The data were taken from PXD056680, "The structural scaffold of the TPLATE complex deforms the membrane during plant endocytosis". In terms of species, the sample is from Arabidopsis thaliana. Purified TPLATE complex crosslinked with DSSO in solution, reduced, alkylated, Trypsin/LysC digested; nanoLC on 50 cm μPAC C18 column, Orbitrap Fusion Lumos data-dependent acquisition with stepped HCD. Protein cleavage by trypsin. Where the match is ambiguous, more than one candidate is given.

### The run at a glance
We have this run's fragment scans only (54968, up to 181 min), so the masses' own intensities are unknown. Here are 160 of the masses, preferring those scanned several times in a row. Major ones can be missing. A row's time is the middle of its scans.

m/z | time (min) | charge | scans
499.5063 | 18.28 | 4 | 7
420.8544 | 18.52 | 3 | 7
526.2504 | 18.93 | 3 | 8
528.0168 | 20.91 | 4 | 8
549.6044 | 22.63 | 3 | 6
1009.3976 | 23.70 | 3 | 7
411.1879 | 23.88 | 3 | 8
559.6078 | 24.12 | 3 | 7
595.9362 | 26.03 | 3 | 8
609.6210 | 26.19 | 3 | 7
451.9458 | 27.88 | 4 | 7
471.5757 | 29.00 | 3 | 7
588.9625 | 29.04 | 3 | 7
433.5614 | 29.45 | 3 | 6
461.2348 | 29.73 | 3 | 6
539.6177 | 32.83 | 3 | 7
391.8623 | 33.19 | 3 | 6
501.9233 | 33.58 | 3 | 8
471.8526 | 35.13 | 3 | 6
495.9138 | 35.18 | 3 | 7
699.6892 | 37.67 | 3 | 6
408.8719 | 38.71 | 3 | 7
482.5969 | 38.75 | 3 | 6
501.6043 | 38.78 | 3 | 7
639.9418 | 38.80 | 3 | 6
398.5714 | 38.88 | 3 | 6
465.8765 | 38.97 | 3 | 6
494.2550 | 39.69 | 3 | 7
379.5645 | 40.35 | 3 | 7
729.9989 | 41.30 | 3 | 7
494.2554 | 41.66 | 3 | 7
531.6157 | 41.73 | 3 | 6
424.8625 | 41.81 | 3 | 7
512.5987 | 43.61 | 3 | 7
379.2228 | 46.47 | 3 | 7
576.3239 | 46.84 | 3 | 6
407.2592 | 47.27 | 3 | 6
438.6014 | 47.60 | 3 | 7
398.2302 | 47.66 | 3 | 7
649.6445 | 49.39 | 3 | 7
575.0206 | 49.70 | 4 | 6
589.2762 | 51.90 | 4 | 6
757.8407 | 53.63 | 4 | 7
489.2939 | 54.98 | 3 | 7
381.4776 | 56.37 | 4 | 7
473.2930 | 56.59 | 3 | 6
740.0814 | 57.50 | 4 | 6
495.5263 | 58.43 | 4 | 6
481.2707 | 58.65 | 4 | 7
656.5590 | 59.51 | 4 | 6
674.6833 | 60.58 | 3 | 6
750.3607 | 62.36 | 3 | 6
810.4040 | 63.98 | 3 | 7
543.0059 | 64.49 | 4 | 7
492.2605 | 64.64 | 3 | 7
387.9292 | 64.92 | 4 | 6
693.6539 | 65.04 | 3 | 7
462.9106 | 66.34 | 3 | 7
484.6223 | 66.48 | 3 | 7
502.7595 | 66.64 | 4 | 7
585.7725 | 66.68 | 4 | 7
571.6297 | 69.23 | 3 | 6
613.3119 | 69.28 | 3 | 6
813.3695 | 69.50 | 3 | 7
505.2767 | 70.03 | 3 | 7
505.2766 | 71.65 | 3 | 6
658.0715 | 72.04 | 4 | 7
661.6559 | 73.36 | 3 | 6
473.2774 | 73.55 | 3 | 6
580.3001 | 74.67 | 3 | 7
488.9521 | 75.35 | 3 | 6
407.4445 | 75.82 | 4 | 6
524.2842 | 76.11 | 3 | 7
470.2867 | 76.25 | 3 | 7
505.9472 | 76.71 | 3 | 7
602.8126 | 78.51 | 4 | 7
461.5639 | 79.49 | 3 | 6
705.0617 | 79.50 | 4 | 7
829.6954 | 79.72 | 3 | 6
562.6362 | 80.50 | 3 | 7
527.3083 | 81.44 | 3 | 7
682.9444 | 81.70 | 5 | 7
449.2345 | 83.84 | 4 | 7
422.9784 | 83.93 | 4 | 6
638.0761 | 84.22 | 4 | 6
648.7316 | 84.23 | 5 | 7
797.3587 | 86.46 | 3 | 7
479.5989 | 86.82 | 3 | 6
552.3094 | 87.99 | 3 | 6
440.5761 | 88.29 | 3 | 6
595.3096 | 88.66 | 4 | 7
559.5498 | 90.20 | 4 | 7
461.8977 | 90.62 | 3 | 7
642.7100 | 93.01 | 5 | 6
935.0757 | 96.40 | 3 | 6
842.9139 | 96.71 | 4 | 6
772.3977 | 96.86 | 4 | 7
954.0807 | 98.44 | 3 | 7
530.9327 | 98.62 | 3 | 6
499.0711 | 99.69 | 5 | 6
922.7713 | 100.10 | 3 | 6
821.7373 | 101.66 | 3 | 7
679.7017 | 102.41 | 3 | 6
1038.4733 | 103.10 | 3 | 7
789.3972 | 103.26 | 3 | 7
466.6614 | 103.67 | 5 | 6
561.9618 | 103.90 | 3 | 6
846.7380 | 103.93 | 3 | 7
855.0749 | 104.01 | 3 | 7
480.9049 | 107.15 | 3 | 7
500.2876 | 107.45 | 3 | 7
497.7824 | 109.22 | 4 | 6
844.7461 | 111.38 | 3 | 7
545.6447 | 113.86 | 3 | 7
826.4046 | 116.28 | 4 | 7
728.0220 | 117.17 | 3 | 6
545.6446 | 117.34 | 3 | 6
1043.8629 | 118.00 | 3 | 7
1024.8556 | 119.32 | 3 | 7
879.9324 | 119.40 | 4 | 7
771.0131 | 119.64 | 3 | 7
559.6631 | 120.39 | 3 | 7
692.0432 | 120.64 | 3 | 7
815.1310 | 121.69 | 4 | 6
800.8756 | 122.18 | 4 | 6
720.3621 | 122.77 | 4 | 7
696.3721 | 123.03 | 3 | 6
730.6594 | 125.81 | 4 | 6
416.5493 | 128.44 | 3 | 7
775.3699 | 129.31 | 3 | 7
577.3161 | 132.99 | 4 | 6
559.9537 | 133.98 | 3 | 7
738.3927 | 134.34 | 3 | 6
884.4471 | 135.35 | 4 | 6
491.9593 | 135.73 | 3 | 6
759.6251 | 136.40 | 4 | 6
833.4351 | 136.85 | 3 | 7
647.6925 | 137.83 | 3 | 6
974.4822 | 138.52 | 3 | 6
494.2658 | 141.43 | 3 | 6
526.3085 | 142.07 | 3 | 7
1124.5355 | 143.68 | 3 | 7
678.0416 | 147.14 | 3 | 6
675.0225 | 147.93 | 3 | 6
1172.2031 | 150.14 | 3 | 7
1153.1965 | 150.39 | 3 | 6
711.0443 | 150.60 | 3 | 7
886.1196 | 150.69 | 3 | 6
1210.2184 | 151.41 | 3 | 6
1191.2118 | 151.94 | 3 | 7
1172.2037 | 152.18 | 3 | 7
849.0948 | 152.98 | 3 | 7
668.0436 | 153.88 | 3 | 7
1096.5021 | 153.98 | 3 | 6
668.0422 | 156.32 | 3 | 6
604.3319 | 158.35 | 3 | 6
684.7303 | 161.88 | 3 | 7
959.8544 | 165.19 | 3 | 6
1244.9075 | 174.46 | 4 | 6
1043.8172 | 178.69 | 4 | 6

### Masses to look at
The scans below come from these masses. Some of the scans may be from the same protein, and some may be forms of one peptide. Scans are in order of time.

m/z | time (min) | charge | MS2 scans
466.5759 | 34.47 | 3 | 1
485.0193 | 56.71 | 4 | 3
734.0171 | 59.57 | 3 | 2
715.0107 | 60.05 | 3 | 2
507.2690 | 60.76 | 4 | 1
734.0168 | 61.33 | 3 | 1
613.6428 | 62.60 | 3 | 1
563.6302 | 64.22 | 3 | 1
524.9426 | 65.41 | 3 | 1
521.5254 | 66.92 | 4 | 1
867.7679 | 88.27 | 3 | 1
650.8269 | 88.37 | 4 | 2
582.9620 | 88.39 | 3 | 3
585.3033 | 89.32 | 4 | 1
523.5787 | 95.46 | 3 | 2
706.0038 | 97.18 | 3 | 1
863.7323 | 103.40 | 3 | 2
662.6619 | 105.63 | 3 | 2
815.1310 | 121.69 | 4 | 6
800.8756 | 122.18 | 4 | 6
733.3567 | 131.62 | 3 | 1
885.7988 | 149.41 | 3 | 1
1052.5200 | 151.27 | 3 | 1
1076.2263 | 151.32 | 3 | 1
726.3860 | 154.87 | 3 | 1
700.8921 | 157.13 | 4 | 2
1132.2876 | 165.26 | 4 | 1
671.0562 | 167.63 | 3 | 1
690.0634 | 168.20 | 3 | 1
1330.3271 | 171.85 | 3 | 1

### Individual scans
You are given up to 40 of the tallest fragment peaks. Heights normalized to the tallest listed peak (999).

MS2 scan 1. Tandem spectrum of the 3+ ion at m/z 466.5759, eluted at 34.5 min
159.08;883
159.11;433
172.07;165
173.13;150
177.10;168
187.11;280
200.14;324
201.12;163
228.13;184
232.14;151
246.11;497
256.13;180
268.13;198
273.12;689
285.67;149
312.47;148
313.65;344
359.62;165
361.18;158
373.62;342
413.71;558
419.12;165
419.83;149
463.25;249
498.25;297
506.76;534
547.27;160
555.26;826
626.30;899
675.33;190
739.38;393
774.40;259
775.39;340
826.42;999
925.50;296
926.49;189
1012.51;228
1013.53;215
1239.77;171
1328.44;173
Peaks accounted for: 826.42 y8 | 626.30 y6 | 159.08 b2 | 555.26 y5 | 273.12 b3 | 413.71 y8 2+ | 506.76 y10 2+ | 159.11 int. SV-CO | 739.38 y7 | 313.65 y6 2+ | 200.14 int. NL-CO | 498.25 y4 | 187.11 int. SV | 463.25 y9 2+ | 1012.51 y10 | 228.13 int. NL | 172.07 int. GN | 201.12 int. LS | 361.18 y3 | 232.14 y2 | 173.13 int. LS-CO
Top hit: TGNLSVSLAGHEGR
Confidence in the match: 99%

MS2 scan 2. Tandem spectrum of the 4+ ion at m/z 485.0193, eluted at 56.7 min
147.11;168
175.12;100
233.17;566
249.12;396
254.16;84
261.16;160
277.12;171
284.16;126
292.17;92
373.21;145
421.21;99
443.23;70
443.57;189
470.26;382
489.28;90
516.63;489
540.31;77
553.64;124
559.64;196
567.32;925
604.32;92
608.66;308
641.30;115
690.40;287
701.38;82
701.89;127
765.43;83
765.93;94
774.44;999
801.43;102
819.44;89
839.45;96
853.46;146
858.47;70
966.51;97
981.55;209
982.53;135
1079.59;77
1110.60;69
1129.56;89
Peaks accounted for: 774.44 y13 2+ | 567.32 y5 | 233.17 a2 | 516.63 y13 3+ | 249.12 int. FE-CO | 470.26 y4 | 608.66 y15 3+ | 690.40 int. PRPPLE | 559.64 y14 3+ | 277.12 int. FE | 147.11 y1 | 261.16 b2 | 373.21 y3 | 284.16 y5 2+ | 421.21 int. EYK | 765.93 y13-H2O 2+ isotope | 292.17 int. YK | 254.16 int. PR | 765.43 y13-H2O 2+ | 1079.59 b9 | 858.47 y7
Top hit: LFEPRPPLEYKPPPEK
Confidence in the match: 99%

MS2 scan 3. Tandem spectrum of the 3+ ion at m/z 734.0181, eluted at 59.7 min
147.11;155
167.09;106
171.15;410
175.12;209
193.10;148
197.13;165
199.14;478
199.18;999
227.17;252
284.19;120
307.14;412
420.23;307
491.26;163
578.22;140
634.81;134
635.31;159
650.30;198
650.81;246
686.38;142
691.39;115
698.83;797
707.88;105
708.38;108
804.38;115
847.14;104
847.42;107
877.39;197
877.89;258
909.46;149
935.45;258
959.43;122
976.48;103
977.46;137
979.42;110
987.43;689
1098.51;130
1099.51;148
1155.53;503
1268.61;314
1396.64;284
Peaks accounted for: 199.18 a2 | 698.83 y11 2+ | 987.43 y16 2+ | 307.14 y2 | 420.23 y3 | 1396.64 y11 | 877.89 y14 2+ isotope | 227.17 b2 | 650.81 y10 2+ isotope | 650.30 y10 2+ | 877.39 y14 2+ | 491.26 y4 | 147.11 y1 | 284.19 b3 | 976.48 y8
Top hit: LLGYNQDPH[Carbamidomethyl]EENIEALC[Carbamidomethyl]K
Confidence in the match: 60%
Alternatives: LLGYNQDPHE[Carbamidomethyl]ENIEALC[Carbamidomethyl]K, 15%; none of these, 25%
The fragments leave the site open.

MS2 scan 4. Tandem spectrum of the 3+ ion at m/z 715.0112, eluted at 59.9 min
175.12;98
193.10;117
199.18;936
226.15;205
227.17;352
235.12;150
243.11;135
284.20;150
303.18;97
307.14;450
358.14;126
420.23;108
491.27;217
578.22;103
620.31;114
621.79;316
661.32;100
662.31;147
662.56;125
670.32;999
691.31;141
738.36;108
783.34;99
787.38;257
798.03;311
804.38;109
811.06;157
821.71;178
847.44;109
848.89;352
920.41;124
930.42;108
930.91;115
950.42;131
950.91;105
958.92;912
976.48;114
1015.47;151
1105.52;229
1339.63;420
Peaks accounted for: 670.32 y11 2+ | 199.18 a2 | 958.92 y16 2+ | 307.14 y2 | 1339.63 y11 | 848.89 y14 2+ | 227.17 b2 | 621.79 y10 2+ | 1105.52 y9 | 491.27 y4 | 1015.47 y17 2+ | 235.12 int. PH | 284.20 b3 | 243.11 int. NQ | 950.42 y16-NH3 2+ | 358.14 int. NQD | 620.31 y5 | 976.48 y8 | 847.44 y7 | 804.38 b7 | 420.23 y3 | 930.42 y15 2+ | 661.32 y11-H2O 2+ | 783.34 y13-NH3 2+
Top hit: LLGYNQDPHEENIEALC[Carbamidomethyl]K
Confidence in the match: 99%

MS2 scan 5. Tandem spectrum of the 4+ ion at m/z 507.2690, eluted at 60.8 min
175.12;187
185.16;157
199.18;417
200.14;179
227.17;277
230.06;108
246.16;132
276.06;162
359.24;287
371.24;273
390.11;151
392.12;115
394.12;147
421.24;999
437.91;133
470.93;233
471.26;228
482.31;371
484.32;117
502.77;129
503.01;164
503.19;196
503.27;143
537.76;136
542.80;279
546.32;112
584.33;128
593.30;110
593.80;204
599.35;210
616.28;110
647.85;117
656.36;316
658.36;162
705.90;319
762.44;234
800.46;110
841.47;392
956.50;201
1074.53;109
Peaks accounted for: 421.24 y7 2+ | 199.18 int. LL-CO | 841.47 y7 | 705.90 y12 2+ | 656.36 y11 2+ | 542.80 y9 2+ | 227.17 int. LL | 762.44 y13 2+ | 470.93 y12 3+ | 956.50 y8 | 503.19 b4 | 503.01 precursor-NH3 4+ | 276.06 b2 | 390.11 b3 | 503.27 precursor-NH3 4+ isotope | 437.91 y11 3+ | 502.77 precursor-H2O 4+ | 584.33 y15 3+ | 647.85 y11-NH3 2+ | 546.32 y14 3+ | 616.28 b5 | 593.30 b10 2+
Top hit: C[Carbamidomethyl]DNLLVNLKDPARPIC[Carbamidomethyl]K
Confidence in the match: 99%

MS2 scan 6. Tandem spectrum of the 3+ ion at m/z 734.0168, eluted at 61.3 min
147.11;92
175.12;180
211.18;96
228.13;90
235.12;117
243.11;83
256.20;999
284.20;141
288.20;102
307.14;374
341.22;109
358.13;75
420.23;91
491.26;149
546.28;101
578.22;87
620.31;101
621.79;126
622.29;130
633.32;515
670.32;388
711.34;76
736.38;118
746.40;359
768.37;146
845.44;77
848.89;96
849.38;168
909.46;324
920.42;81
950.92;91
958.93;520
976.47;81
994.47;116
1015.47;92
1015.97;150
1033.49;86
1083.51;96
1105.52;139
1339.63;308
Relative to scan 4, this peptide measures about 57.02 Da heavier. Shared peaks include scan 4's y8, y9, y10 2+, y11, y11 2+, y14 2+, y16 2+ and y17 2+. Shifted by that mass: scan 4's b2 to 284.20, b3 to 341.22.
Peaks accounted for: 256.20 a2 | 958.93 y16 2+ | 670.32 y11 2+ | 307.14 y2 | 1339.63 y11 | 1015.97 y17 2+ isotope | 491.26 y4 | 284.20 b2 | 1105.52 y9 | 622.29 y10 2+ isotope | 621.79 y10 2+ | 235.12 int. PH | 341.22 b3 | 620.31 y5 | 848.89 y14 2+ | 1015.47 y17 2+ | 147.11 y1 | 420.23 y3 | 228.13 int. NI | 243.11 int. NQ | 976.47 y8 | 358.13 int. NQD
Top hit: [Carbamidomethyl]-LLGYNQDPHEENIEALC[Carbamidomethyl]K
Confidence in the match: 80%
Alternatives: none of these, 20%

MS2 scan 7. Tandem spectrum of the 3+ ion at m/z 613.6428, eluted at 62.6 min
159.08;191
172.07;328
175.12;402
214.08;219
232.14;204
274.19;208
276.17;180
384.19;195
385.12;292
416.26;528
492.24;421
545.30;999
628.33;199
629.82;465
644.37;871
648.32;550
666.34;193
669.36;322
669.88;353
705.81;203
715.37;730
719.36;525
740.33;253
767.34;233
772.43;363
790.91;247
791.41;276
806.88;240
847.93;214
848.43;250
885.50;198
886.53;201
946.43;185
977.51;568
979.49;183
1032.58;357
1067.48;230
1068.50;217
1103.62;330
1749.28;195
Peaks accounted for: 545.30 y5 | 644.37 y6 | 416.26 y4 | 175.12 y1 | 772.43 y7 | 1032.58 y9 | 1103.62 y10 | 669.36 y12 2+ | 791.41 y14 2+ isotope | 848.43 y15 2+ isotope | 790.91 y14 2+ | 1067.48 b9 | 847.93 y15 2+ | 232.14 y2 | 885.50 y8
Top hit: [Carbamidomethyl]-SNNEPHAFLQVEALGR
Confidence in the match: 85%
Alternatives: none of these, 15%

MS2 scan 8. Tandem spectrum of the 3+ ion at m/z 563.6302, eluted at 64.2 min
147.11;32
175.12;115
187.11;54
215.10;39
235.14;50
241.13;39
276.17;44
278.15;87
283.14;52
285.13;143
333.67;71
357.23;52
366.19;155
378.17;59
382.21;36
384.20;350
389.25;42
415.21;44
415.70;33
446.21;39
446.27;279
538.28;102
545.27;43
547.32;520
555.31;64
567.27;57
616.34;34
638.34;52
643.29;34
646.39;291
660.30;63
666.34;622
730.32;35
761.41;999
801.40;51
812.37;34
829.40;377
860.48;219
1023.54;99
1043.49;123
Peaks accounted for: 761.41 y7 | 666.34 b6 | 547.32 y5 | 829.40 b7 | 384.20 b3 | 646.39 y6 | 446.27 y4 | 860.48 y8 | 366.19 b3-H2O | 285.13 b2 | 1043.49 b9 | 175.12 y1 | 538.28 b5 | 1023.54 y9 | 333.67 b6 2+ | 660.30 int. PGQYVD | 378.17 int. YVD | 187.11 int. VD-CO | 283.14 int. PGQ | 638.34 a6 | 801.40 a7 | 415.21 b7 2+ | 276.17 y2 | 545.27 int. PGQYV | 389.25 y3 | 215.10 int. VD | 241.13 b4 2+ | 382.21 int. VPGQ | 812.37 b7-NH3
Top hit: HFVPGQYVDVTGITR
Confidence in the match: 99%

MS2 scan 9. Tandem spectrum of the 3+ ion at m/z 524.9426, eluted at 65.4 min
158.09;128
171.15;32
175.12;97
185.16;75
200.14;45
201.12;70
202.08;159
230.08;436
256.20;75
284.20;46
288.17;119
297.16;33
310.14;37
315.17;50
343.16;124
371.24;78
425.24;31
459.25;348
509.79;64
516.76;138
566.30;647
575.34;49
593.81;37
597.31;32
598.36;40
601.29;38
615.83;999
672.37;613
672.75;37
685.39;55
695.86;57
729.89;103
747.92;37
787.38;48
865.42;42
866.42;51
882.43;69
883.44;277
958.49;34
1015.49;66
Peaks accounted for: 615.83 y10 2+ | 566.30 y9 2+ | 672.37 y11 2+ | 230.08 b2 | 459.25 y7 2+ | 202.08 a2 | 516.76 y8 2+ | 158.09 y1-NH3 | 343.16 b3 | 288.17 y4 2+ | 729.89 y12 2+ | 175.12 y1 | 1015.49 y8-NH3 | 866.42 b8-NH3 | 315.17 a3 | 575.34 y4 | 787.38 y6-NH3
Top hit: [Carbamidomethyl]-GDIVVDINDRFPR
Confidence in the match: 85%
Alternatives: none of these, 15%

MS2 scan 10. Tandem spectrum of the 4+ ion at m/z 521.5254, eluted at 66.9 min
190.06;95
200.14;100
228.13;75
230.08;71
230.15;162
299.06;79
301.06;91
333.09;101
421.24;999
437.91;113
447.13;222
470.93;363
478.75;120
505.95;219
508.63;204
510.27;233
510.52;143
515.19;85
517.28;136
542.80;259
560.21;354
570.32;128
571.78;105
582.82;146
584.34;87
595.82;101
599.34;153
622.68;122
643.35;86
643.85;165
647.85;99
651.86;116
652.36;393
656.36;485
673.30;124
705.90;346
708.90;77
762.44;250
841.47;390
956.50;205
Against scan 5, the neutral mass is about 57.03 Da heavier. Shared peaks include that scan's y8, y9 2+, y11 2+, y11 3+, y12 2+, y12 3+, y13 2+ and y15 3+. Shifted by that mass: scan 5's b2 to 333.09, b3 to 447.13, b4 to 560.21, b5 to 673.30.
Peaks accounted for: 421.24 y7 2+ | 656.36 y11 2+ | 841.47 y7 | 470.93 y12 3+ | 560.21 b4 | 705.90 y12 2+ | 542.80 y9 2+ | 762.44 y13 2+ | 447.13 b3 | 956.50 y8 | 508.63 y13 3+ | 599.34 y10 2+ | 517.28 y4 | 673.30 b5 | 622.68 y16 3+ | 478.75 y8 2+ | 437.91 y11 3+ | 333.09 b2 | 200.14 int. NL-CO | 647.85 y11-NH3 2+ | 190.06 a1 | 584.34 y15 3+ | 228.13 int. NL | 230.08 int. DN
Top hit: [Carbamidomethyl]-C[Carbamidomethyl]DNLLVNLKDPARPIC[Carbamidomethyl]K
Confidence in the match: 75%
Alternatives: C[Carbamidomethyl]D[Carbamidomethyl]NLLVNLKDPARPIC[Carbamidomethyl]K, 15%
The fragments leave the site open.

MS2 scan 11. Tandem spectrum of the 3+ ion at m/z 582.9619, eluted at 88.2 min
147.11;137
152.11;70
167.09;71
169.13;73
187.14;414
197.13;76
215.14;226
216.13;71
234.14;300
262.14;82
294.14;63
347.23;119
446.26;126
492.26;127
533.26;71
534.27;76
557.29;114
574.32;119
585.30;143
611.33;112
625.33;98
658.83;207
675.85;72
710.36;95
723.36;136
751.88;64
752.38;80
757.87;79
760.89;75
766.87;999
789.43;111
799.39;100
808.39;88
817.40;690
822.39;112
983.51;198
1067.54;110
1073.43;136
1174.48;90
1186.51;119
Peaks accounted for: 766.87 y12 2+ | 817.40 y13 2+ | 187.14 a2 | 234.14 y2 | 215.14 b2 | 658.83 y10 2+ | 983.51 y8 | 585.30 y9 2+ | 147.11 y1 | 723.36 y11 2+ | 492.26 y8 2+ | 347.23 y3 | 789.43 y7 | 808.39 y13-H2O 2+ | 757.87 y12-H2O 2+ | 197.13 b2-H2O | 216.13 y2-H2O
Top hit: LTSEFWH[Carbamidomethyl]EAEILSK
Confidence in the match: 90%

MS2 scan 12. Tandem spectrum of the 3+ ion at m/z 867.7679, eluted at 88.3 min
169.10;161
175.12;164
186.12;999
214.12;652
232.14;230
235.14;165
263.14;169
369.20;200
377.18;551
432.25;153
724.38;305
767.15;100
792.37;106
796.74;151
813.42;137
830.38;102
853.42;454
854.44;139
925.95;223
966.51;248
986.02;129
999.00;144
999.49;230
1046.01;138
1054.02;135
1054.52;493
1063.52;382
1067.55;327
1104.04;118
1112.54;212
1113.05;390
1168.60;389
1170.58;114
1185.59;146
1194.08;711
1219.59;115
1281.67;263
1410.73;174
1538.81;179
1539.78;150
Peaks accounted for: 186.12 a2 | 1194.08 y20 2+ | 214.12 b2 | 377.18 b3 | 1054.52 y18-NH3 2+ | 853.42 y7 | 1168.60 y10 | 1067.55 y9 | 724.38 y6 | 1281.67 y11 | 966.51 y8 | 999.49 y17 2+ isotope | 232.14 y2 | 1112.54 y19 2+ | 369.20 y3 | 1538.81 y13 | 1410.73 y12 | 263.14 int. VY | 235.14 int. VY-CO | 175.12 y1 | 1185.59 y20-NH3 2+ | 999.00 y17 2+ | 1054.02 y18-H2O 2+ | 1104.04 y19-NH3 2+
Top hit: NVYVQFSSHQELTTIEQNIHGR picked at isotope +1
Confidence in the match: 75%
Alternatives: NVYVQFSSHQ[Deamidated]ELTTIEQNIHGR, 20%
Either deamidation, or the instrument picked a heavier isotope.

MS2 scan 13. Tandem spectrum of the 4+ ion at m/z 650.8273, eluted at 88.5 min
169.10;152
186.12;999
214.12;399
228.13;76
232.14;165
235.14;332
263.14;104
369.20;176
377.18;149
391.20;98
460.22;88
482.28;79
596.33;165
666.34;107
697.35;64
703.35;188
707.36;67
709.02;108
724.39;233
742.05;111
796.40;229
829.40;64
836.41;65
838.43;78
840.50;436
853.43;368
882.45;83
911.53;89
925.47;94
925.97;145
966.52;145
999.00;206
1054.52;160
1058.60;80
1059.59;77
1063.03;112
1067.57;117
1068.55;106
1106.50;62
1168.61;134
Peaks accounted for: 186.12 a2 | 214.12 b2 | 853.43 y7 | 235.14 int. VY-CO | 724.39 y6 | 796.40 y20 3+ | 999.00 y17 2+ | 369.20 y3 | 232.14 y2 | 596.33 y5 | 1054.52 y18-NH3 2+ | 377.18 b3 | 925.97 y16 2+ isotope | 966.52 y8 | 1168.61 y10 | 1067.57 y9 | 1063.03 y18 2+ | 742.05 y19 3+ | 709.02 y18 3+ | 666.34 y17 3+ | 263.14 int. VY | 391.20 int. YVQ | 925.47 y16 2+ | 482.28 y4 | 838.43 y14 2+ | 228.13 int. VQ | 707.36 y6-NH3 | 836.41 y7-NH3
Top hit: NVYVQFSSHQELTTIEQNIHGR
Confidence in the match: 99%

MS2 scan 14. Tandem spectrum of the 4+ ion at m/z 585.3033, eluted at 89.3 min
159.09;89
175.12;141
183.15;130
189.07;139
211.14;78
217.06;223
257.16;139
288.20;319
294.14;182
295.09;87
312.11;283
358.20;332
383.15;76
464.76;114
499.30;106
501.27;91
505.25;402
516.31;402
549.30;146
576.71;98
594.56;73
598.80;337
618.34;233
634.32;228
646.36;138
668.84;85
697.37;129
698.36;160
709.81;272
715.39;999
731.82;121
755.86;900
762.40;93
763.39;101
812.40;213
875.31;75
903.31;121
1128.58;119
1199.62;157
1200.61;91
Peaks accounted for: 715.39 y6 | 755.86 b14 2+ | 505.25 y4 | 598.80 b11 2+ | 358.20 y6 2+ | 312.11 b2 | 618.34 y5 | 634.32 b12 2+ | 812.40 b15 2+ | 698.36 b13 2+ | 175.12 y1 | 183.15 int. LP-CO | 211.14 int. LP | 383.15 b3
Top hit: [Carbamyl]-MHASFIRPGGVAQDLPLGLC[Carbamidomethyl]R
Confidence in the match: 70%
Alternatives: none of these, 30%

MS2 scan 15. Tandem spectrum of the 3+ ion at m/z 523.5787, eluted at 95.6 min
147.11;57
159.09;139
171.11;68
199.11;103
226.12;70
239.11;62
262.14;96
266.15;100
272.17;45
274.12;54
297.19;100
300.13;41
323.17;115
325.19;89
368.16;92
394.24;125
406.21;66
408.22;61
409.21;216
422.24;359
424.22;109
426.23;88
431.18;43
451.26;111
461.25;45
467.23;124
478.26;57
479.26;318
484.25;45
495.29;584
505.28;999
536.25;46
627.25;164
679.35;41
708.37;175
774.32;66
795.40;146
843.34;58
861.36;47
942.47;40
Peaks accounted for: 409.21 y3 | 708.37 y5 | 627.25 b5 | 795.40 y6 | 159.09 immonium W | 467.23 b4 | 262.14 y2 | 368.16 b3 | 774.32 b6 | 239.11 b2 | 843.34 b7-H2O | 147.11 y1 | 861.36 b7 | 431.18 b7 2+ | 942.47 y7
Top hit: THEVC[Carbamidomethyl]FSWIFDK
Confidence in the match: 99%

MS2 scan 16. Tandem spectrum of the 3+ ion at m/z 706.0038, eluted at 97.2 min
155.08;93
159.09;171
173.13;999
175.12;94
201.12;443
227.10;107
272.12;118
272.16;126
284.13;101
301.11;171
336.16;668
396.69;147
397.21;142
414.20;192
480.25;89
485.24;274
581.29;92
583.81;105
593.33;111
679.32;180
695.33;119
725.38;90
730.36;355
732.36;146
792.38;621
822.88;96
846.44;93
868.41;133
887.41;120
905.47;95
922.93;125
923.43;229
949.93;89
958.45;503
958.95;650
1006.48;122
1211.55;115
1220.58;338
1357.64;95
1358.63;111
Peaks accounted for: 173.13 a2 | 958.95 y16 2+ isotope | 792.38 y6 | 958.45 y16 2+ | 201.12 b2 | 1220.58 y10 | 923.43 y15 2+ isotope | 679.32 y11 2+ | 159.09 immonium W | 396.69 y6 2+ | 272.16 b3 | 922.93 y15 2+ | 1006.48 y17-NH3 2+ | 887.41 y14 2+ | 695.33 y5 | 272.12 int. AAE | 1211.55 b11 | 1358.63 y11 isotope | 822.88 y13 2+ | 905.47 y7 | 1357.64 y11 | 175.12 y1 | 581.29 y4 | 949.93 y16-NH3 2+
Top hit: SLAAEWTHGEELPNWYGR
Confidence in the match: 99%

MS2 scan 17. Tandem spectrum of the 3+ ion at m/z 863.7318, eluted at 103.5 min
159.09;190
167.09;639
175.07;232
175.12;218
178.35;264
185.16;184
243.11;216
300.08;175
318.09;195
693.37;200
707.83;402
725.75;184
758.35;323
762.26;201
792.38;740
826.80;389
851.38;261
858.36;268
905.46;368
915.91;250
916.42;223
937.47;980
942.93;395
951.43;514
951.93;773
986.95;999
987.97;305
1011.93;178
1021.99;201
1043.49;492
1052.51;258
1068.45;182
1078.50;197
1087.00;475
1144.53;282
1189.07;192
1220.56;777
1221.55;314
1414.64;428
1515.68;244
Relative to scan 16, the neutral mass is about 473.18 Da heavier. Recurring here: that scan's y1, y6, y7 and y10. Moved by the same mass, divided by the ion's charge: that scan's y11 2+ to 915.91 (y14 2+ here).
Peaks accounted for: 986.95 y16 2+ | 1220.56 y10 | 951.93 y15 2+ isotope | 792.38 y6 | 951.43 y15 2+ | 1043.49 y17 2+ | 1087.00 y18 2+ | 1414.64 y11 | 707.83 y11 2+ | 942.93 y15-NH3 2+ | 905.46 y7 | 758.35 y12 2+ | 851.38 y13 2+ | 915.91 y14 2+ | 1515.68 y12 | 175.07 b2 | 175.12 y1 | 243.11 int. QN | 1078.50 y18-NH3 2+ | 159.09 immonium W
Top hit: SSQNSLAAEWTH[Carbamidomethyl]GEELPNWYGR
Confidence in the match: 75%
Alternatives: none of these, 25%

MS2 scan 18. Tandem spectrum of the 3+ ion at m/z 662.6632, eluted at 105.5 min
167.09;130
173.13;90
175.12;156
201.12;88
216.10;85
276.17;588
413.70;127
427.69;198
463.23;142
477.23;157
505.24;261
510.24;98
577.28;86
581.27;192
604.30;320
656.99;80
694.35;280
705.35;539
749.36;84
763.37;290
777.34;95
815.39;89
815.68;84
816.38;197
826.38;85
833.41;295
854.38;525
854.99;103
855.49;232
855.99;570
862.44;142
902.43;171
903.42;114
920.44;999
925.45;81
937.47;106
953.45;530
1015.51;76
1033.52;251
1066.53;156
Peaks accounted for: 920.44 y8 | 276.17 y2 | 705.35 y6 | 953.45 b8 | 854.38 b7 | 604.30 y5 | 833.41 y7 | 694.35 b6 | 505.24 y4 | 1033.52 y9 | 427.69 b7 2+ | 816.38 y7-NH3 | 581.27 b5 | 902.43 y8-H2O | 477.23 b8 2+ | 1066.53 b9 | 175.12 y1 | 903.42 y8-NH3 | 173.13 a2 | 815.39 y7-H2O | 201.12 b2 | 577.28 b10 2+ | 216.10 int. SQ | 925.45 a8 | 1015.51 y9-H2O
Top hit: SLH[Carbamidomethyl]DALC[Carbamidomethyl]VLSQTVNDTR
Confidence in the match: 65%
Alternatives: SLHD[Carbamidomethyl]ALC[Carbamidomethyl]VLSQTVNDTR, 5%; none of these, 30%
The fragments leave the site open.

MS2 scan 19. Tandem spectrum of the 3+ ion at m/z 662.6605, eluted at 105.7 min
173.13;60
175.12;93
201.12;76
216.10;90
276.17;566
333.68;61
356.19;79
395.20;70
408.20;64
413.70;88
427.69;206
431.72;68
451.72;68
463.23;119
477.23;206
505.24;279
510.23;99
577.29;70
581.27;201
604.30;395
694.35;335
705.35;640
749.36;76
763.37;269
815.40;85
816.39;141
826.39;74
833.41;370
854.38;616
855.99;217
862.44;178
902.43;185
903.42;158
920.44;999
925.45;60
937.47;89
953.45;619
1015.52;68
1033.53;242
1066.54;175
Peaks accounted for: 920.44 y8 | 705.35 y6 | 953.45 b8 | 854.38 b7 | 276.17 y2 | 604.30 y5 | 833.41 y7 | 694.35 b6 | 505.24 y4 | 1033.53 y9 | 427.69 b7 2+ | 477.23 b8 2+ | 581.27 b5 | 902.43 y8-H2O | 1066.54 b9 | 903.42 y8-NH3 | 816.39 y7-NH3 | 510.23 b4 | 175.12 y1 | 216.10 int. SQ | 815.40 y7-H2O | 201.12 b2 | 826.39 a7 | 395.20 b3 | 577.29 b10 2+ | 451.72 y8-H2O 2+ | 1015.52 y9-H2O | 408.20 y7-H2O 2+ | 925.45 a8 | 173.13 a2
Top hit: SLH[Carbamidomethyl]DALC[Carbamidomethyl]VLSQTVNDTR
Confidence in the match: 85%
Alternatives: none of these, 15%

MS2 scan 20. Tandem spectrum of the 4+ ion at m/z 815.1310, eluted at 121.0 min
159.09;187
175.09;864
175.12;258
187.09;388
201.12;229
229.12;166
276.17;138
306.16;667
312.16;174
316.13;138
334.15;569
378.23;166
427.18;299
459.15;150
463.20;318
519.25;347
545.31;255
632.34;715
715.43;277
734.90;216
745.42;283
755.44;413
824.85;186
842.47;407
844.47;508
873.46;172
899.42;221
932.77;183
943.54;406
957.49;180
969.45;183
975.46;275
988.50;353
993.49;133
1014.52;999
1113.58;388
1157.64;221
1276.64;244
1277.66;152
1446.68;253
Peaks accounted for: 1014.52 y9 | 306.16 a2 | 334.15 b2 | 755.44 y6 | 842.47 y7 | 1113.58 y10 | 463.20 b3 | 975.46 y25 3+ | 175.12 y1 | 545.31 y4 | 1276.64 y11 | 201.12 int. EV-CO | 899.42 y23 3+ | 159.09 immonium W | 957.49 y8 | 229.12 int. EV | 378.23 y6 2+ | 316.13 int. WE
Top hit: FWEVIC[Carbamidomethyl]DEHGIDH[Carbamidomethyl]TGQYVGDSPLQLER
Confidence in the match: 15%
Alternatives: FWEVIC[Carbamidomethyl]DEH[Carbamidomethyl]GIDHTGQYVGDSPLQLER, 15%; none of these, 70%
The fragments leave the site open.

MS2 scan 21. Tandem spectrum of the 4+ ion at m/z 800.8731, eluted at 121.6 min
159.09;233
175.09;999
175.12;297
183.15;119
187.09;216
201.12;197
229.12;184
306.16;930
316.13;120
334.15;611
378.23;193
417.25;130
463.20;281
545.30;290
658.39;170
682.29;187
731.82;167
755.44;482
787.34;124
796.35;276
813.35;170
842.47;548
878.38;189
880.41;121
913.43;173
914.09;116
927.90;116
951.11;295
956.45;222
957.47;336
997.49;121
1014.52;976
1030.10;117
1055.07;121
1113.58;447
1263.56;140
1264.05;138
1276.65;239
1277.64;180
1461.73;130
Peaks accounted for: 1014.52 y9 | 306.16 a2 | 334.15 b2 | 842.47 y7 | 755.44 y6 | 1113.58 y10 | 175.12 y1 | 545.30 y4 | 463.20 b3 | 1276.65 y11 | 159.09 immonium W | 956.45 y25 3+ | 201.12 int. EV-CO | 378.23 y6 2+ | 229.12 int. EV | 913.43 y24 3+ | 658.39 y5 | 1263.56 y22 2+ | 417.25 y3 | 1461.73 y13 | 880.41 y23 3+ | 997.49 y9-NH3 | 316.13 int. WE
Top hit: FWEVIC[Carbamidomethyl]DEHGIDHTGQYVGDSPLQLER
Confidence in the match: 99%

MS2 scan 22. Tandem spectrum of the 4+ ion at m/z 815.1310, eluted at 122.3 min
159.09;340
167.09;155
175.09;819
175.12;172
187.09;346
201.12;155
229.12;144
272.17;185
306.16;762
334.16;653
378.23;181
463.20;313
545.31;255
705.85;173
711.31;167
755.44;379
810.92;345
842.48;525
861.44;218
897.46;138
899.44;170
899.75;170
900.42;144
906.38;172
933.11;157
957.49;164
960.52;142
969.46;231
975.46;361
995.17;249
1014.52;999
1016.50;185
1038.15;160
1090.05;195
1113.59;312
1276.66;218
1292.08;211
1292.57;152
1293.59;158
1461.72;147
Peaks accounted for: 1014.52 y9 | 306.16 a2 | 334.16 b2 | 842.48 y7 | 755.44 y6 | 975.46 y25 3+ | 159.09 immonium W | 463.20 b3 | 1113.59 y10 | 545.31 y4 | 1276.66 y11 | 1292.08 y22 2+ | 378.23 y6 2+ | 175.12 y1 | 201.12 int. EV-CO | 1461.72 y13 | 229.12 int. EV
Top hit: FWEVIC[Carbamidomethyl]DEH[Carbamidomethyl]GIDHTGQYVGDSPLQLER
Confidence in the match: 30%
Alternatives: FWEVIC[Carbamidomethyl]DEHGIDH[Carbamidomethyl]TGQYVGDSPLQLER, 30%; none of these, 40%
The fragments leave the site open.

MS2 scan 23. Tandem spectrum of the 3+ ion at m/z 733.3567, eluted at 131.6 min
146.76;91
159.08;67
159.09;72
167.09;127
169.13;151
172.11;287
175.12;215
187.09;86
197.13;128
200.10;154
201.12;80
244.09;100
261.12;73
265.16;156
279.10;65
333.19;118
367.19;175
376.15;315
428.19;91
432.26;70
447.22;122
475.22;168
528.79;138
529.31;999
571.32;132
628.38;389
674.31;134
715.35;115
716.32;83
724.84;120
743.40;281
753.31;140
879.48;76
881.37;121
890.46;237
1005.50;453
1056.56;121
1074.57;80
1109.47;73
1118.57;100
Peaks accounted for: 529.31 y5 | 1005.50 y9 | 628.38 y6 | 376.15 int. PYD | 172.11 a2 | 743.40 y7 | 890.46 y8 | 175.12 y1 | 475.22 int. PYDV | 265.16 y5 2+ | 200.10 b2 | 169.13 int. VP-CO | 753.31 int. PYDVYD | 674.31 b6 | 197.13 int. VP | 333.19 y3 | 244.09 int. DQ | 1118.57 y10 | 261.12 int. PY | 432.26 y4 | 159.08 int. GT | 279.10 int. YD
Top hit: [Carbamidomethyl]-AAPYDVYDQLDFDVPVGTR
Confidence in the match: 35%
Alternatives: none of these, 65%

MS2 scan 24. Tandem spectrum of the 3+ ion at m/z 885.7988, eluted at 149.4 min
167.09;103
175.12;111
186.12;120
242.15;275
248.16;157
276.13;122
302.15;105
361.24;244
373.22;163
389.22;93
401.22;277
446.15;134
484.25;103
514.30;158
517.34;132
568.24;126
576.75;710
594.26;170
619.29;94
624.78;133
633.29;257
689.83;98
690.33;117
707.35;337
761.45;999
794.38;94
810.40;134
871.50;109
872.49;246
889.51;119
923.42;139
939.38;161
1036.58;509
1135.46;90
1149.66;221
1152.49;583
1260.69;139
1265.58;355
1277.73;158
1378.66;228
Peaks accounted for: 761.45 y7 | 576.75 b10 2+ | 1152.49 b10 | 1036.58 y9 | 1265.58 b11 | 707.35 b6 | 401.22 int. PFGV | 242.15 int. LQ | 633.29 b11 2+ | 872.49 y8-NH3 | 361.24 y3 | 1378.66 b12 | 1149.66 y10 | 594.26 b5 | 514.30 int. PFGVI | 1277.73 y11 | 248.16 y2 | 1260.69 y11-NH3 | 923.42 b8 | 446.15 int. SEND | 810.40 b14 2+ | 624.78 b11-NH3 2+ | 517.34 y5 | 568.24 b10-NH3 2+ | 276.13 int. FQ | 186.12 a2 | 889.51 y8 | 690.33 b12 2+ isotope | 871.50 y8-H2O | 302.15 int. PFG | 689.83 b12 2+ | 794.38 b7 | 389.22 int. QLF | 1135.46 b10-NH3
Top hit: NVGH[Carbamidomethyl]EISENDLLQLFQPFGVITK
Confidence in the match: 55%
Alternatives: NVGHE[Carbamidomethyl]ISENDLLQLFQPFGVITK, 15%; none of these, 30%
The fragments leave the site open.

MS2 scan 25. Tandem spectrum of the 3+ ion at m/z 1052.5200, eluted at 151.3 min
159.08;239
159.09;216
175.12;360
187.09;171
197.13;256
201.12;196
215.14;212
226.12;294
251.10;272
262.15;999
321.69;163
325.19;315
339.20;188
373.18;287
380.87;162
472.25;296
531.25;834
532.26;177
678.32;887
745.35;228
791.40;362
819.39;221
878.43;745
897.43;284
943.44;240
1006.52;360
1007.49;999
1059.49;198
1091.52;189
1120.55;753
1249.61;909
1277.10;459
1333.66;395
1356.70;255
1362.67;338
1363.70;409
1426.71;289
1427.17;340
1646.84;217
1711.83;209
Peaks accounted for: 1007.49 y9 | 262.15 y2 | 1249.61 y11 | 678.32 y6 | 531.25 y5 | 1120.55 y10 | 878.43 y8 | 1277.10 y22 2+ | 1333.66 y23 2+ | 791.40 y7 | 1006.52 b9 | 175.12 y1 | 1362.67 y12 | 472.25 b5-H2O | 1426.71 y25 2+ | 373.18 b4-H2O | 897.43 b16 2+ | 201.12 int. SL
Top hit: GVFSVLC[Carbamidomethyl]SRPENVSNFLEIESLFGPDSR
Confidence in the match: 99%

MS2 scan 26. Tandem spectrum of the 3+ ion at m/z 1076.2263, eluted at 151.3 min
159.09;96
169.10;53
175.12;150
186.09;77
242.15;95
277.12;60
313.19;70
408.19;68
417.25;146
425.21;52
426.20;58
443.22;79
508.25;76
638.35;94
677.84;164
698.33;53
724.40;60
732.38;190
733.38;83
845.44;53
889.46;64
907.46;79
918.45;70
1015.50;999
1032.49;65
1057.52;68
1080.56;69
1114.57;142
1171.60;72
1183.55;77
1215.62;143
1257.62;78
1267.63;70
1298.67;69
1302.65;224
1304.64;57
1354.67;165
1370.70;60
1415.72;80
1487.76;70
Peaks accounted for: 1015.50 y9 | 1302.65 y12 | 732.38 y6 | 1354.67 b14-NH3 | 175.12 y1 | 417.25 y3 | 1215.62 y11 | 1114.57 y10 | 242.15 int. QL | 638.35 int. PALENI | 1415.72 y13 | 443.22 b5 | 186.09 b2 | 508.25 y9 2+ | 918.45 y8 | 313.19 int. LQA | 1080.56 b11 | 724.40 b8 | 426.20 b5-NH3 | 169.10 int. PA | 425.21 b5-H2O
Top hit: GQGSLPALENISFGQLQALSTVPADSLDLER
Confidence in the match: 90%

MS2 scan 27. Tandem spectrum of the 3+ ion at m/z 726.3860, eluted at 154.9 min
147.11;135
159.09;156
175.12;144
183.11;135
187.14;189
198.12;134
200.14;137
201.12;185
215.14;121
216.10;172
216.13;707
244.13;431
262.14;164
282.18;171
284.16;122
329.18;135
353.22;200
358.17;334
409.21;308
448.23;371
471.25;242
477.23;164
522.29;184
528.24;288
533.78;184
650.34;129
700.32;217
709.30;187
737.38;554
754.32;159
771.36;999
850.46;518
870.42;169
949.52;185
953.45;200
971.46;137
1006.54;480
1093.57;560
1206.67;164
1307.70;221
Peaks accounted for: 771.36 b7 | 216.13 a2 | 1093.57 y10 | 737.38 y6 | 850.46 y7 | 1006.54 y9 | 244.13 b2 | 358.17 b3 | 409.21 y3 | 471.25 b4 | 1307.70 y12 | 700.32 b6 | 953.45 b9-H2O | 949.52 y8 | 201.12 int. VT | 522.29 y4 | 216.10 int. SQ | 870.42 b8 | 262.14 y2 | 1206.67 y11 | 754.32 b7-NH3 | 971.46 b9 | 183.11 int. VT-H2O | 329.18 int. ISQ | 147.11 y1 | 650.34 y5
Top hit: [Carbamidomethyl]-SVNIDNAVTLSGVISQIFDK
Confidence in the match: 60%
Alternatives: none of these, 40%

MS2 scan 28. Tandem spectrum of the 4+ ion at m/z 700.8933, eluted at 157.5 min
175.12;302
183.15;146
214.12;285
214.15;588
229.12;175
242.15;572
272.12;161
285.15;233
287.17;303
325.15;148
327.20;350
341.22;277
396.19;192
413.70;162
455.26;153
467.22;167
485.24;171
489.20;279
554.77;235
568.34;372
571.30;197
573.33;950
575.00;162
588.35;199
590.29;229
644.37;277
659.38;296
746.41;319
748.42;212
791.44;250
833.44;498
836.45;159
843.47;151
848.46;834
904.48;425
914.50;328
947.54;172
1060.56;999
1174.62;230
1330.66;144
Peaks accounted for: 1060.56 y18 2+ | 573.33 y5 | 848.46 y8 | 214.15 a2 | 242.15 b2 | 568.34 b5 | 327.20 int. VNL | 287.17 y5 2+ | 175.12 y1 | 214.12 int. VN | 341.22 b3 | 644.37 y6 | 791.44 y7 | 285.15 int. AVN | 748.42 int. PFPRLH | 947.54 y9 | 575.00 b14 3+ | 455.26 b4
Top hit: [Carbamidomethyl]-LAVNLIPFPRLHFFMVGFAPLTSR
Confidence in the match: 75%
Alternatives: none of these, 25%

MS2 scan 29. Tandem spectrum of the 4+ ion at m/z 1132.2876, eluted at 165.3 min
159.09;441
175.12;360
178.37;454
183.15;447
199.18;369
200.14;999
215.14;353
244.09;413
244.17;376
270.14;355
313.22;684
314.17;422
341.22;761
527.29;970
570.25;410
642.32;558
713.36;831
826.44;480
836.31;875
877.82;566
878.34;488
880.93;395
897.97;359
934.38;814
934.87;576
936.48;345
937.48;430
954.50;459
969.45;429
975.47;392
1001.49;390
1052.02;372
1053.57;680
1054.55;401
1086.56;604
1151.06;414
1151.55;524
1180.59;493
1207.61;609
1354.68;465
Peaks accounted for: 527.29 y5 | 713.36 y7 | 341.22 int. VQI | 1053.57 y10 | 1207.61 y21 2+ | 1086.56 y19 2+ | 642.32 y6 | 826.44 y8 | 954.50 y9 | 159.09 immonium W | 937.48 y9-NH3 | 314.17 int. LEA | 1151.06 y20 2+ | 1001.49 y17 2+ | 936.48 y9-H2O
Top hit: FYGDQDGDNWTDQETLLLLEAVELYNENWVQIADHVGSK picked at isotope +1
Confidence in the match: 85%
Alternatives: none of these, 15%

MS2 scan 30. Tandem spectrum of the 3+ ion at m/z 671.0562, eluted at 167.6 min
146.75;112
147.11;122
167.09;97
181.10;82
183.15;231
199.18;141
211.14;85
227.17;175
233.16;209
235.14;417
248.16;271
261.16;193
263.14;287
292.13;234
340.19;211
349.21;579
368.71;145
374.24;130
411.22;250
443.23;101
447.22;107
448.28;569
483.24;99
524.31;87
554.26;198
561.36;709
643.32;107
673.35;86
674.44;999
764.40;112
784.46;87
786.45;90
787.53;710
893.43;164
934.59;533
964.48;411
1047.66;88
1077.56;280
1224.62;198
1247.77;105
Peaks accounted for: 674.44 y6 | 787.53 y7 | 561.36 y5 | 349.21 y3 | 448.28 y4 | 934.59 y8 | 235.14 a2 | 964.48 b8 | 263.14 b2 | 1077.56 b9 | 248.16 y2 | 411.22 int. PIEA | 292.13 int. YQ | 183.15 int. PI-CO | 340.19 int. PIE | 233.16 int. LF-CO | 554.26 b4 | 1224.62 b10 | 261.16 int. LF | 227.17 int. LL | 893.43 b7 | 199.18 int. LL-CO | 374.24 int. LFL | 147.11 y1 | 764.40 b6 | 1247.77 y11 | 211.14 int. PI
Top hit: YVYQPIEALFLLLVTTK
Confidence in the match: 99%

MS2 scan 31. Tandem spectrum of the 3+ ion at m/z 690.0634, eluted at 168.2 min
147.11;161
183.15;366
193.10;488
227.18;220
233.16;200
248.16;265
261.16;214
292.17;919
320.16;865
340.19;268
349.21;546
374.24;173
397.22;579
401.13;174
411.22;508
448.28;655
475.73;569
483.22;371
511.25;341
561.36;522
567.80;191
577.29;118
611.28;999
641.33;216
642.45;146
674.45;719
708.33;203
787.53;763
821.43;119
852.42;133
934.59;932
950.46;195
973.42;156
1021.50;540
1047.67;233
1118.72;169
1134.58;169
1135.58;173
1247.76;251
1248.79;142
Peaks accounted for: 611.28 b4 | 934.59 y8 | 292.17 a2 | 320.16 b2 | 787.53 y7 | 674.45 y6 | 448.28 y4 | 349.21 y3 | 1021.50 b8 | 561.36 y5 | 193.10 a1 | 483.22 b3 | 340.19 int. PIE | 248.16 y2 | 1247.76 y11 | 1047.67 y9 | 227.18 int. LL | 261.16 int. LF | 708.33 b5 | 233.16 int. LF-CO | 950.46 b7 | 374.24 int. LFL | 1135.58 b9 isotope | 1118.72 y10 | 1134.58 b9 | 147.11 y1
Top hit: [Carbamidomethyl]-YVYQPIEALFLLLVTTK
Confidence in the match: 45%
Alternatives: none of these, 55%

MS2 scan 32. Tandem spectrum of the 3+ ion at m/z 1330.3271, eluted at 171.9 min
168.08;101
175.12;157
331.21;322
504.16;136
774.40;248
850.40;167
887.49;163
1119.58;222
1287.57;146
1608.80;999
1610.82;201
Peaks accounted for: 1608.80 y14 | 331.21 y3 | 774.40 y7 | 1119.58 y10 | 887.49 y8 | 175.12 y1
Top hit: TASLPDEYFVVLVGDMITEDALPTYQTMINTLDGVR picked at isotope +1
Confidence in the match: 60%
Alternatives: none of these, 40%

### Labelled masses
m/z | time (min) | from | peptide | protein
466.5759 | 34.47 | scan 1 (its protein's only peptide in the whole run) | TGNLSVSLAGHEGR | AHL13 (rests on one peptide)
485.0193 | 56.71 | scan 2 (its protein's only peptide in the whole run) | LFEPRPPLEYKPPPEK | RNU1 (rests on one peptide)
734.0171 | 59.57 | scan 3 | LLGYNQDPH[Carbamidomethyl]EENIEALC[Carbamidomethyl]K (uncertain) | EIF4G, if the peptide is right
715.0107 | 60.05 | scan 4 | LLGYNQDPHEENIEALC[Carbamidomethyl]K | EIF4G
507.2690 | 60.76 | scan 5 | C[Carbamidomethyl]DNLLVNLKDPARPIC[Carbamidomethyl]K | RAF24
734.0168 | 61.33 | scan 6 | [Carbamidomethyl]-LLGYNQDPHEENIEALC[Carbamidomethyl]K (uncertain) | EIF4G, if the peptide is right
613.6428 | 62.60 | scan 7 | [Carbamidomethyl]-SNNEPHAFLQVEALGR | PAT1
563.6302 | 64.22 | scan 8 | HFVPGQYVDVTGITR | RPL3B
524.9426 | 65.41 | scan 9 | [Carbamidomethyl]-GDIVVDINDRFPR | RAF24
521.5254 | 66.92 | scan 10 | [Carbamidomethyl]-C[Carbamidomethyl]DNLLVNLKDPARPIC[Carbamidomethyl]K (site uncertain) | RAF24
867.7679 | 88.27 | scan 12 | NVYVQFSSHQELTTIEQNIHGR picked at isotope +1 (uncertain) | At1g43190
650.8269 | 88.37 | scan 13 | NVYVQFSSHQELTTIEQNIHGR | At1g43190
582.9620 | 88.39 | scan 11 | LTSEFWH[Carbamidomethyl]EAEILSK | RAF24
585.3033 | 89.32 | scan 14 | [Carbamyl]-MHASFIRPGGVAQDLPLGLC[Carbamidomethyl]R (uncertain) | NAD7, if the peptide is right
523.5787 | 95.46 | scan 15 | THEVC[Carbamidomethyl]FSWIFDK | S-ACP-DES6
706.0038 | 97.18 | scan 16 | SLAAEWTHGEELPNWYGR | PAT1
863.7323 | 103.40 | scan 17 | SSQNSLAAEWTH[Carbamidomethyl]GEELPNWYGR (uncertain) | PAT1, if the peptide is right
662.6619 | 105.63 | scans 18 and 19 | SLH[Carbamidomethyl]DALC[Carbamidomethyl]VLSQTVNDTR | CCT2
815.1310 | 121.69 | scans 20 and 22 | FWEVIC[Carbamidomethyl]DEH[Carbamidomethyl]GIDHTGQYVGDSPLQLER (only a guess) | TUBB4, if the peptide is right
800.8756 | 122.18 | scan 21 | FWEVIC[Carbamidomethyl]DEHGIDHTGQYVGDSPLQLER | TUBB4
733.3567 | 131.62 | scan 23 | [Carbamidomethyl]-AAPYDVYDQLDFDVPVGTR (only a guess) | NAD7, if the peptide is right
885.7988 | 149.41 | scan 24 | NVGH[Carbamidomethyl]EISENDLLQLFQPFGVITK (uncertain) | At1g43190, if the peptide is right
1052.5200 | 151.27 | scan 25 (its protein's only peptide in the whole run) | GVFSVLC[Carbamidomethyl]SRPENVSNFLEIESLFGPDSR | At3g50860 (rests on one peptide)
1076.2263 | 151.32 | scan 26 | GQGSLPALENISFGQLQALSTVPADSLDLER | SWI3C
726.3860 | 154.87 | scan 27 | [Carbamidomethyl]-SVNIDNAVTLSGVISQIFDK (uncertain) | EIF4G, if the peptide is right
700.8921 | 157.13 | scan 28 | [Carbamidomethyl]-LAVNLIPFPRLHFFMVGFAPLTSR (uncertain) | TUBB4 (or a close relative), if the peptide is right
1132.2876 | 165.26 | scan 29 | FYGDQDGDNWTDQETLLLLEAVELYNENWVQIADHVGSK picked at isotope +1 | SWI3C
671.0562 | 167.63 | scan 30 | YVYQPIEALFLLLVTTK | At5g05010
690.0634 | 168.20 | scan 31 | [Carbamidomethyl]-YVYQPIEALFLLLVTTK (only a guess) | At5g05010, if the peptide is right
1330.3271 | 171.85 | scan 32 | TASLPDEYFVVLVGDMITEDALPTYQTMINTLDGVR picked at isotope +1 (uncertain) | S-ACP-DES6, if the peptide is right

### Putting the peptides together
- Scans 5, 9, 10 and 11: 3 peptides of RAF-like serine/threonine-protein kinase 24 (RAF24, O64768). These scans cover residues 794-806, 1018-1031 and 1105-1121 of its 1257 residues.
- Scans 7 and 16: 2 peptides of Protein PAT1 homolog (PAT1, Q0WPK4). These scans cover residues 117-134 and 451-466 of its 793 residues. Scan 17 may belong here too.
- Scans 26 and 29: 2 peptides of SWI/SNF complex subunit SWI3C (SWI3C, Q9XI07). These scans cover residues 116-146 and 394-432 of its 807 residues.